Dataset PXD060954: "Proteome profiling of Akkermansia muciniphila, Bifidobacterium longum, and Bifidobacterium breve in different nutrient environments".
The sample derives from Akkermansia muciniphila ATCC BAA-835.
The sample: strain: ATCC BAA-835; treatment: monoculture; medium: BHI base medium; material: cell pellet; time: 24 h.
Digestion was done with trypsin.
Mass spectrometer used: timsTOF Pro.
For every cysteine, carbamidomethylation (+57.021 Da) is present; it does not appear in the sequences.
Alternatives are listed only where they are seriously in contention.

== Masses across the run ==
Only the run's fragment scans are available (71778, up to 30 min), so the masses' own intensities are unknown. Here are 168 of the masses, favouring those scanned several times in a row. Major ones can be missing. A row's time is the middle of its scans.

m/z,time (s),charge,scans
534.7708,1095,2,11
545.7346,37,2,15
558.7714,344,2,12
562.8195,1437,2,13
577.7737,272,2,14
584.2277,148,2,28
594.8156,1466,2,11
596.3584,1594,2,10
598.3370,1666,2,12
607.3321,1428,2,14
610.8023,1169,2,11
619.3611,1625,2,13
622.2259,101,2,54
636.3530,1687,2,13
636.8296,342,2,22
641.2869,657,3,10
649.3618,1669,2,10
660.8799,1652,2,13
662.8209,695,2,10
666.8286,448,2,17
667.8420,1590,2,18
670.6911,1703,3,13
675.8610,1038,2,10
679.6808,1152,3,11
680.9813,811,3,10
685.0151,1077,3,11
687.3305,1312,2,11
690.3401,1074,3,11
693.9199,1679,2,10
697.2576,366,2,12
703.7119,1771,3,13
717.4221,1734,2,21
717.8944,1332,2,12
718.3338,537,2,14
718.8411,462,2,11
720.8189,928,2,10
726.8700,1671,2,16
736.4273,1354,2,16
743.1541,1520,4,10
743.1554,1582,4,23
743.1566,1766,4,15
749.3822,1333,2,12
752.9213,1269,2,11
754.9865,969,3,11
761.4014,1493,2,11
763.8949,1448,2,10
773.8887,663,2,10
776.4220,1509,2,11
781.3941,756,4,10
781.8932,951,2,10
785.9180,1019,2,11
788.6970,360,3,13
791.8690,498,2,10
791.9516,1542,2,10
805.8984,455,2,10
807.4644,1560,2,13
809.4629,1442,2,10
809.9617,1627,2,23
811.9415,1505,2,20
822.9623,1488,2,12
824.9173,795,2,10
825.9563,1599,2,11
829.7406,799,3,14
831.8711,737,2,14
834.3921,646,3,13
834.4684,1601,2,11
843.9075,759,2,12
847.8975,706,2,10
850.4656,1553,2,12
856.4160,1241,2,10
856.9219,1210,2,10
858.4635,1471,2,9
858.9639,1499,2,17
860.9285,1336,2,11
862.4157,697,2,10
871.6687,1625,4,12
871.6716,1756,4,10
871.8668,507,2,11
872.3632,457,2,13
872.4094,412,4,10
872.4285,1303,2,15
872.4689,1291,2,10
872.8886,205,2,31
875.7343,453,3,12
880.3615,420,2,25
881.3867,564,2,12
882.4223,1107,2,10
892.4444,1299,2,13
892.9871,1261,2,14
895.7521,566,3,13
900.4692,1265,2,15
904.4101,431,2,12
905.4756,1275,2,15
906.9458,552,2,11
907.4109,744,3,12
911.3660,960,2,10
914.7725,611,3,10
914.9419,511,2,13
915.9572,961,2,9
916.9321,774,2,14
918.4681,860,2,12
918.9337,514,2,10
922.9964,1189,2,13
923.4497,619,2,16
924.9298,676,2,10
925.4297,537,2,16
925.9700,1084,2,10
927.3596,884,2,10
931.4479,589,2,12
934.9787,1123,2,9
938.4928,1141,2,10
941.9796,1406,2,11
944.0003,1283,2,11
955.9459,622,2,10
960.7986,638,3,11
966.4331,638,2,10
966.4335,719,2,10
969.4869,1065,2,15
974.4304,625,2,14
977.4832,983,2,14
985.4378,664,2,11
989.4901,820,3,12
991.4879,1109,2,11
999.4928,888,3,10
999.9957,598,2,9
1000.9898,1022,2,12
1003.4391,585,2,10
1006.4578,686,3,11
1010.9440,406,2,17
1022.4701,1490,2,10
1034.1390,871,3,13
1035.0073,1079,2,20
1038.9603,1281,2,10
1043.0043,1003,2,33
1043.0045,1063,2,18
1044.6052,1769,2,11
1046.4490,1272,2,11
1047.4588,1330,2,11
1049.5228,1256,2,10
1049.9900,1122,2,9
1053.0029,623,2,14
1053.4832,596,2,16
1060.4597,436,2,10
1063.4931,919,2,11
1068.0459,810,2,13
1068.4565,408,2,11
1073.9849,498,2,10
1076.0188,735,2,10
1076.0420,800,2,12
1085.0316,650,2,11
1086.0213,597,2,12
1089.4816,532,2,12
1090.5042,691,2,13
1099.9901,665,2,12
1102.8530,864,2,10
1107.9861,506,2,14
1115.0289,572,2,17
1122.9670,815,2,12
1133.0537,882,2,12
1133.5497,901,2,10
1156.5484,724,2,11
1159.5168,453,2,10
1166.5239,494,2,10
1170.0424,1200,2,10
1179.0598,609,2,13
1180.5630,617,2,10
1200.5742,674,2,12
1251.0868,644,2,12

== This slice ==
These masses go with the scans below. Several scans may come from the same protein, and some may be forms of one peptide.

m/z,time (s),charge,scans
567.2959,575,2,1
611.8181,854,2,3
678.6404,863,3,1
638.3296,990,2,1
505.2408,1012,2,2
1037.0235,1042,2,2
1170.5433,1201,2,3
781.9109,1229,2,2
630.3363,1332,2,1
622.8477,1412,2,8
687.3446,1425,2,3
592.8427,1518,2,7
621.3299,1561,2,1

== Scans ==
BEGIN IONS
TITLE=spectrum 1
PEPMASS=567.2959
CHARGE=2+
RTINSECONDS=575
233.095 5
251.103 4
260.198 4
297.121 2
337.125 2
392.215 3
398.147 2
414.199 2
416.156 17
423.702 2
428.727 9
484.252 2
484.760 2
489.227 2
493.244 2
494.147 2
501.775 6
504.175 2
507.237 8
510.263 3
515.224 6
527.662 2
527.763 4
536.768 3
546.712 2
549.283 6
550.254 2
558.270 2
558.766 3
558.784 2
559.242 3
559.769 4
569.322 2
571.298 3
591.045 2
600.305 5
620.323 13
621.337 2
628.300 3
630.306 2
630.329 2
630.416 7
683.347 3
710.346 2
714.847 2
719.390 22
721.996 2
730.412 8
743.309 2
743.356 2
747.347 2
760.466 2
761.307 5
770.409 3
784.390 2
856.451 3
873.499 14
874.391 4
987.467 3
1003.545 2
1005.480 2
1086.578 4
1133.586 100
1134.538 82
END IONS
Interpretation: MENEKELIK - 90%
Ions assigned: 260.198 = y2, 630.416 = y5, 873.499 = y7, 501.775 = y8++, 504.175 = b4, 761.307 = b6, 874.391 = b7, 987.467 = b8, 743.309 = b6-H2O, 233.095 = a2, 558.784 = p-NH3++, 1133.586 = p

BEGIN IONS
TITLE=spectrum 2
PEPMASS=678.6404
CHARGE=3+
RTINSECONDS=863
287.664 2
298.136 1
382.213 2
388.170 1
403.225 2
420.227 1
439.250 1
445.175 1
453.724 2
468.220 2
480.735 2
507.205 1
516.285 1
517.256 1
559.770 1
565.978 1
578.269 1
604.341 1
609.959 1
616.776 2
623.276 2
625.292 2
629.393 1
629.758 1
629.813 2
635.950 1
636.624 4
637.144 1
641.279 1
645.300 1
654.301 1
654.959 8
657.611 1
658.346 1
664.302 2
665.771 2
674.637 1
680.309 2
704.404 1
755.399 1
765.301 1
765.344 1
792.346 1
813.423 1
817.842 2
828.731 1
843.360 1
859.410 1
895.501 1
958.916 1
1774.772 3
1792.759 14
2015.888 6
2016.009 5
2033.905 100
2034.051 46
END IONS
Interpretation: unidentified

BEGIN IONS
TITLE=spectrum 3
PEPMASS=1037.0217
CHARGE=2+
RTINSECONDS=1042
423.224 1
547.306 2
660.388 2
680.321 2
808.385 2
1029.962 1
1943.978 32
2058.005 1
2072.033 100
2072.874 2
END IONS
Interpretation: unassigned
Several fragments fit a peptide of similar m/z: GAPPLDEQSTSTEVLETGIK, charge 2, m/z 1036.52; its peaks: 547.306 = y5, 660.388 = y6, 680.321 = b7, 808.385 = b8, 1943.978 = y18

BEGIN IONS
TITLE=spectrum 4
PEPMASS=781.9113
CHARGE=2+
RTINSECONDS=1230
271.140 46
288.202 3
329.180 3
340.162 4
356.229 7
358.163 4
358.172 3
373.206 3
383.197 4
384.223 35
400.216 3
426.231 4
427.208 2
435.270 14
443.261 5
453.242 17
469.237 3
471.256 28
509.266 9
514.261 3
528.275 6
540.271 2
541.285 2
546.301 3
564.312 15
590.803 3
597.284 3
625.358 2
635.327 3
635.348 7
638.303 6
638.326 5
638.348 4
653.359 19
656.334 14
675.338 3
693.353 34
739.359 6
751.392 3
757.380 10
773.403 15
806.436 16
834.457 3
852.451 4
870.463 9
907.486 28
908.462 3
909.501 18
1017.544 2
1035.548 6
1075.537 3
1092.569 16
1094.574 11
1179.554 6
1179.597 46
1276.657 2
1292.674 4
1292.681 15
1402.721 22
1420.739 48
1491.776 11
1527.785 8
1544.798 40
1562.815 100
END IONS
Interpretation: AAQISGQTIEEFIR - 99%
Ions assigned: 288.202 = y2, 435.270 = y3, 564.312 = y4, 693.353 = y5, 806.436 = y6, 907.486 = y7, 1035.548 = y8, 1092.569 = y9, 1179.597 = y10, 1292.681 = y11, 1420.739 = y12, 1491.776 = y13, 271.140 = b3, 384.223 = b4, 471.256 = b5, 528.275 = b6, 656.334 = b7, 757.380 = b8, 870.463 = b9, 546.301 = y4-H2O, 675.338 = y5-H2O, 509.266 = y8-H2O++, 1075.537 = y9-NH3, 1402.721 = y12-H2O, 453.242 = b5-H2O, 638.326 = b7-H2O, 852.451 = b9-H2O, 356.229 = a4, 443.261 = a5, 773.403 = p-NH3++, 1562.815 = p, 329.180 = internal-QIS, 400.216 = internal-AQIS

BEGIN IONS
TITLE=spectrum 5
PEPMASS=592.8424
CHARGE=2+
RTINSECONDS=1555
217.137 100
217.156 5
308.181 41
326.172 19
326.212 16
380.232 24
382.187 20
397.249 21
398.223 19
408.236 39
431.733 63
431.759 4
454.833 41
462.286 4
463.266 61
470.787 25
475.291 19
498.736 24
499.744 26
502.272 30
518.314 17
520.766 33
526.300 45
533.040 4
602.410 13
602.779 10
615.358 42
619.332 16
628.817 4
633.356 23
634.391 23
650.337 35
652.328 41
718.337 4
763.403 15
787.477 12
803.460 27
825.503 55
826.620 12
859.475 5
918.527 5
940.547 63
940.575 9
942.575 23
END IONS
Interpretation: none found

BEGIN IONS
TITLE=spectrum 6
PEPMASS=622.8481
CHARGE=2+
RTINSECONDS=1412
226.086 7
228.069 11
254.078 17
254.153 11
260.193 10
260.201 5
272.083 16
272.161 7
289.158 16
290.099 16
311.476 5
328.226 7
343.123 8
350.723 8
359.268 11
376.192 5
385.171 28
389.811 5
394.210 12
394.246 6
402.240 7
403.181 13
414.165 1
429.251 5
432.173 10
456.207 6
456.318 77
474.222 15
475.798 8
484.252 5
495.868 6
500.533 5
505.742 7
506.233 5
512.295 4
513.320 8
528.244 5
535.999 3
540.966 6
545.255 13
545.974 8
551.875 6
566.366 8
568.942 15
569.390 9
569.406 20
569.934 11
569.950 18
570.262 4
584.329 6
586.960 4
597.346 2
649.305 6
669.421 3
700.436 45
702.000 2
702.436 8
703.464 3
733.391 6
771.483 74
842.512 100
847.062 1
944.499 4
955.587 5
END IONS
Interpretation: DSSIAAMLPVLK - 99%
Ions assigned: 260.193 = y2, 359.268 = y3, 456.318 = y4, 569.406 = y5, 700.436 = y6, 350.723 = y6++, 771.483 = y7, 842.512 = y8, 955.587 = y9, 290.099 = b3, 403.181 = b4, 474.222 = b5, 545.255 = b6, 272.083 = b3-H2O, 385.171 = b4-H2O, 456.207 = b5-H2O, 272.161 = internal-SIA

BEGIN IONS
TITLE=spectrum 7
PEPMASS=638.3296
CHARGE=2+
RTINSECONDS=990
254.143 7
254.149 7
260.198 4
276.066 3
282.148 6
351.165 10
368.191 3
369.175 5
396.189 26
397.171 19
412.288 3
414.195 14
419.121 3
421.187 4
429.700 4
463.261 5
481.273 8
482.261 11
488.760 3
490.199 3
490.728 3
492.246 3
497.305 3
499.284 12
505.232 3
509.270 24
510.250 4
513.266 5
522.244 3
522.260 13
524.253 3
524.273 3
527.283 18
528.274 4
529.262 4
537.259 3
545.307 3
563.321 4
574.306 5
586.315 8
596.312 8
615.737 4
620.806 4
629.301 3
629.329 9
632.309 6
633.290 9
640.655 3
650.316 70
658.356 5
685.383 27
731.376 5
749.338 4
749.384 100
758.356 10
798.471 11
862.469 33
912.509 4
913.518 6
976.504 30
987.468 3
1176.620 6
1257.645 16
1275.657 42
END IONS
Interpretation: EGINIVQDM[Oxidation]LK - 99%
Ions assigned: 260.198 = y2, 522.260 = y4, 650.316 = y5, 749.384 = y6, 862.469 = y7, 976.504 = y8, 488.760 = y8++, 545.307 = y9++, 414.195 = b4, 527.283 = b5, 505.232 = y4-NH3, 586.315 = y5-CH4SO, 632.309 = y5-H2O, 633.290 = y5-NH3, 685.383 = y6-CH4SO, 731.376 = y6-H2O, 798.471 = y7-CH4SO, 912.509 = y8-CH4SO, 282.148 = b3-H2O, 396.189 = b4-H2O, 397.171 = b4-NH3, 509.270 = b5-H2O, 510.250 = b5-NH3, 499.284 = a5, 629.329 = p-H2O++, 1275.657 = p, 490.199 = internal-VQDM[Oxidation]

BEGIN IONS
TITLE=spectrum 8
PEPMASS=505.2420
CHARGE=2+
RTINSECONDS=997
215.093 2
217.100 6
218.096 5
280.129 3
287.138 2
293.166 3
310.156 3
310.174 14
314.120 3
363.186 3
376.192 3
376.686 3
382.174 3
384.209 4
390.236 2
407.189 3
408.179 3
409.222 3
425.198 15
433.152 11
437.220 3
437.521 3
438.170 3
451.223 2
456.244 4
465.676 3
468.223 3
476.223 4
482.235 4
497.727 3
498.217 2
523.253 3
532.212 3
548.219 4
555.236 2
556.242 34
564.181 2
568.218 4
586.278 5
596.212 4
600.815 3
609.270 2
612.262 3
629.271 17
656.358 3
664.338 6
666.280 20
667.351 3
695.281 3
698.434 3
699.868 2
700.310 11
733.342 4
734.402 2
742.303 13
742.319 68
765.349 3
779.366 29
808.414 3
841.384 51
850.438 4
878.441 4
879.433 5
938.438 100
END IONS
Interpretation: APVWMDYK - 99%
Ions assigned: 310.174 = y2, 425.198 = y3, 556.242 = y4, 742.319 = y5, 841.384 = y6, 938.438 = y7, 700.310 = b6, 407.189 = y3-H2O, 408.179 = y3-NH3, 433.152 = internal-WMD, 596.212 = internal-WMDY, 629.271 = internal-PVWMD

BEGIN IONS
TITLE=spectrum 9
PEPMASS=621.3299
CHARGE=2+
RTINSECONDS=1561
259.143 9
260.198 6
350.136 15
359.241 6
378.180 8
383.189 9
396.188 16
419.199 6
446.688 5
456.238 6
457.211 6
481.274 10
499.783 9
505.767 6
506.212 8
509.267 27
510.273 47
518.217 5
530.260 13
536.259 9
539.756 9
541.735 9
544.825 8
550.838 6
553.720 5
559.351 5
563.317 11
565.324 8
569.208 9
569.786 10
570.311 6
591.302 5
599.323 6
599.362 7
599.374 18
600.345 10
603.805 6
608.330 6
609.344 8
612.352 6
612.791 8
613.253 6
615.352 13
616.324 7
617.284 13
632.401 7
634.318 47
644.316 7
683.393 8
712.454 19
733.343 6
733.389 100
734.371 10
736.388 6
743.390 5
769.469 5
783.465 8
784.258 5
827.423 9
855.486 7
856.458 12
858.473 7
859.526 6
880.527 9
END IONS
Interpretation: [Glu->pyro-Glu]-EGINIVQDMLK - 55%
Ions assigned: 260.198 = y2, 634.318 = y5, 733.389 = y6, 396.188 = b4, 509.267 = b5, 608.330 = b6, 736.388 = b7, 616.324 = y5-H2O, 617.284 = y5-NH3, 378.180 = b4-H2O, 591.302 = b6-NH3, 481.274 = a5

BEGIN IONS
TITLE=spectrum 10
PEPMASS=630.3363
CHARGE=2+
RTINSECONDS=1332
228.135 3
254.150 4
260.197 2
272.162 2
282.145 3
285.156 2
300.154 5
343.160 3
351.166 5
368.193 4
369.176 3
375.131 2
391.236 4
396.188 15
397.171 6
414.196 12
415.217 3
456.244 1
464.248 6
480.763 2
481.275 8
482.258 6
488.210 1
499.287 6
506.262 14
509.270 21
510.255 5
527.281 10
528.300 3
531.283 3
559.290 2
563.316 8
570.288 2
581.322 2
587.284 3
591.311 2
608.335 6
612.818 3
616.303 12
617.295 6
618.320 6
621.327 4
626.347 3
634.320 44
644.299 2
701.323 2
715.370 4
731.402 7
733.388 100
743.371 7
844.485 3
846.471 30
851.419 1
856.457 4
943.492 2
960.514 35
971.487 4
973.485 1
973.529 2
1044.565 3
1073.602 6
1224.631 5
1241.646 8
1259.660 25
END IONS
Compared with scan 7, this peptide measures about 15.99 Da lighter. Shared peaks include that scan's b4, b5 and y2. Shifted by that mass: scan 7's y4 to 506.262, y5 to 634.320, y6 to 733.388, y7 to 846.471, y8 to 960.514.
Interpretation: EGINIVQDMLK - 99%
Ions assigned: 260.197 = y2, 391.236 = y3, 506.262 = y4, 634.320 = y5, 733.388 = y6, 846.471 = y7, 960.514 = y8, 480.763 = y8++, 1073.602 = y9, 300.154 = b3, 414.196 = b4, 527.281 = b5, 626.347 = b6, 617.295 = y5-NH3, 943.492 = y8-NH3, 528.300 = y9-H2O++, 282.145 = b3-H2O, 396.188 = b4-H2O, 397.171 = b4-NH3, 509.270 = b5-H2O, 510.255 = b5-NH3, 608.335 = b6-H2O, 851.419 = b8-H2O, 272.162 = a3, 499.287 = a5, 621.327 = p-H2O++, 1259.660 = p, 228.135 = internal-IN, 285.156 = internal-GIN, 343.160 = internal-VQD, 375.131 = internal-QDM, 456.244 = internal-IVQD
Another precursor seems to contribute: TLAEILSGAIDR, charge 2, m/z 629.85; its peaks: 415.217 = b4, 531.283 = y5, 618.320 = y6, 731.402 = y7, 844.485 = y8, 973.529 = y9, 1044.565 = y10

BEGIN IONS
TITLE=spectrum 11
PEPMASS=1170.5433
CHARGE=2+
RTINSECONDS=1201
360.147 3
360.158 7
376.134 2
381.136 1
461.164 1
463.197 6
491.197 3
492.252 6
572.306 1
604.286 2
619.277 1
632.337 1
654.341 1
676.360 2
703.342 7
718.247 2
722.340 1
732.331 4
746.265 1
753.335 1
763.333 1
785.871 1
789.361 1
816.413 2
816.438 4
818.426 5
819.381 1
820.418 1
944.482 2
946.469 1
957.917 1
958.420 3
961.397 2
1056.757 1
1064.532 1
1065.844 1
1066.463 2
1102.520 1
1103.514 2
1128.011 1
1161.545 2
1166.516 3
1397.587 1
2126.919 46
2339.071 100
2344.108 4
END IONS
Interpretation: not identified

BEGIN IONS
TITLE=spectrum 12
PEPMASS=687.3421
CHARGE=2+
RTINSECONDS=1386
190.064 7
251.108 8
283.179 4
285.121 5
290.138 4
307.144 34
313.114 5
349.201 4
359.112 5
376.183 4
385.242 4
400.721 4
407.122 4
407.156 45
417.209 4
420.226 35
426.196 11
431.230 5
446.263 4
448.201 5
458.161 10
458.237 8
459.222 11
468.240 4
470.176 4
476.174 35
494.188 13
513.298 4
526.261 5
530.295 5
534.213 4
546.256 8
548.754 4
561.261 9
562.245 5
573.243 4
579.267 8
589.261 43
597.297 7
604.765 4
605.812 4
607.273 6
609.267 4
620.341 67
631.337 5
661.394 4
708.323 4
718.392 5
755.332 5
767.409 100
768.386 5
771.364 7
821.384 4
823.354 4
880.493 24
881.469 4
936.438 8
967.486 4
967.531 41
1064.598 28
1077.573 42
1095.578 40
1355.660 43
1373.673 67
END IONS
Interpretation: YDQSIFSILCK - 99%
Ions assigned: 307.144 = y2, 420.226 = y3, 620.341 = y5, 767.409 = y6, 880.493 = y7, 967.531 = y8, 1095.578 = y9, 605.812 = y10++, 407.156 = b3, 494.188 = b4, 607.273 = b5, 1077.573 = y9-H2O, 597.297 = y10-NH3++, 476.174 = b4-H2O, 589.261 = b5-H2O, 823.354 = b7-H2O, 936.438 = b8-H2O, 251.108 = a2, 1373.673 = p

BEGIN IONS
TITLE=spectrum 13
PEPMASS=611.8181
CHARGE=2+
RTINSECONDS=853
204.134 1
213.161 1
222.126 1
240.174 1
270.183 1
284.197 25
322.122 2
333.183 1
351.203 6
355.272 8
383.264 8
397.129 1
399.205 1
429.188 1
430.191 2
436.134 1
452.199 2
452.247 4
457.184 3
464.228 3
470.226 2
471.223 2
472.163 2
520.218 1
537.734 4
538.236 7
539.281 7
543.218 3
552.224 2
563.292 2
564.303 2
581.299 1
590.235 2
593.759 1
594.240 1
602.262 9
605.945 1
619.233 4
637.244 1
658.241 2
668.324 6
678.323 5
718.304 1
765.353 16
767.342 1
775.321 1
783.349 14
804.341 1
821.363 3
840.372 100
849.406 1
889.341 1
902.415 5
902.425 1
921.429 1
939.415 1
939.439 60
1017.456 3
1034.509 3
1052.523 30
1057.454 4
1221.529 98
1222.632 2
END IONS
Interpretation: AVIVGDESTFGK - 99%
Ions assigned: 204.134 = y2, 351.203 = y3, 452.247 = y4, 539.281 = y5, 668.324 = y6, 783.349 = y7, 840.372 = y8, 939.439 = y9, 470.226 = y9++, 1052.523 = y10, 284.197 = b3, 383.264 = b4, 921.429 = y9-H2O, 1034.509 = y10-H2O, 355.272 = a4, 1222.632 = p, 213.161 = internal-VI, 270.183 = internal-IVG

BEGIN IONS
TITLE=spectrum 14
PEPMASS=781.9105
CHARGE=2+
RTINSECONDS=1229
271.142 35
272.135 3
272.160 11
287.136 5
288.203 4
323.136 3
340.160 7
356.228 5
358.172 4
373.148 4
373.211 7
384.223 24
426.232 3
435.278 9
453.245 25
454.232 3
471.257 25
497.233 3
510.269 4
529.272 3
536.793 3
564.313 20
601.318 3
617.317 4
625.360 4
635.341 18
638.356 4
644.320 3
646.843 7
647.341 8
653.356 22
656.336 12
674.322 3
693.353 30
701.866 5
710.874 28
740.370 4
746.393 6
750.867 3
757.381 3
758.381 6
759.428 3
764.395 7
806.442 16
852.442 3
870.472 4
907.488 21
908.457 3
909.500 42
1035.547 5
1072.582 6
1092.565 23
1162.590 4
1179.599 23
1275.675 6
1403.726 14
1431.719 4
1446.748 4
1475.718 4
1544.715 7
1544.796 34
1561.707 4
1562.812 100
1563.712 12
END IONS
Same precursor as scan 4 and at about the same time. Shared peaks include that scan's y2, y4, y5, y6, y7, y8, y9 and y10.
Interpretation: AAQISGQTIEEFIR - 99%
Ions assigned: 288.203 = y2, 564.313 = y4, 693.353 = y5, 806.442 = y6, 907.488 = y7, 1035.547 = y8, 1092.565 = y9, 1179.599 = y10, 646.843 = y11++, 710.874 = y12++, 746.393 = y13++, 271.142 = b3, 384.223 = b4, 471.257 = b5, 656.336 = b7, 757.381 = b8, 870.472 = b9, 1403.726 = y12-NH3, 701.866 = y12-H2O++, 453.245 = b5-H2O, 454.232 = b5-NH3, 510.269 = b6-H2O, 356.228 = a4, 1562.812 = p, 287.136 = internal-GQT, 647.341 = y11++ M+1

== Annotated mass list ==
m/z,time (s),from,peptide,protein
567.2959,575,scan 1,MENEKELIK,Uncharacterized protein (B2UKR9)
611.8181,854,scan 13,AVIVGDESTFGK,Carboxyl-terminal protease (B2UM07)
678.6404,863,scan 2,not assigned,-
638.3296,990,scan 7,EGINIVQDM[Oxidation]LK,Carboxyl-terminal protease (B2UM07)
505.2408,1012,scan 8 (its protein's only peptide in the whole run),APVWMDYK,Thioredoxin domain (B2UNR4) (rests on one peptide)
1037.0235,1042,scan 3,not assigned,-
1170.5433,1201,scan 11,not assigned,-
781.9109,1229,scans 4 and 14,AAQISGQTIEEFIR,Uncharacterized protein (B2UKR9)
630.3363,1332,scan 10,EGINIVQDMLK,Carboxyl-terminal protease (B2UM07)
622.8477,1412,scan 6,DSSIAAMLPVLK,Carboxyl-terminal protease (B2UM07)
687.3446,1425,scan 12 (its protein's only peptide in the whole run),YDQSIFSILCK,Uncharacterized protein (B2UQ59) (rests on one peptide)
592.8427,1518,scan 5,not assigned,-
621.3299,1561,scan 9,[Glu->pyro-Glu]-EGINIVQDMLK (uncertain),"Carboxyl-terminal protease (B2UM07), if the peptide is right"

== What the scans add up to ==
- Scans 1, 4 and 14: 2 peptides of Uncharacterized protein (Amuc_1368, B2UKR9). These scans cover residues 1-9 and 93-106 of its 115 residues.
- Scans 6, 7, 10 and 13: 3 peptides of Carboxyl-terminal protease (Amuc_1631, B2UM07). These scans cover residues 501-512, 595-606 and 732-742 of its 748 residues. Scan 9 may belong here too.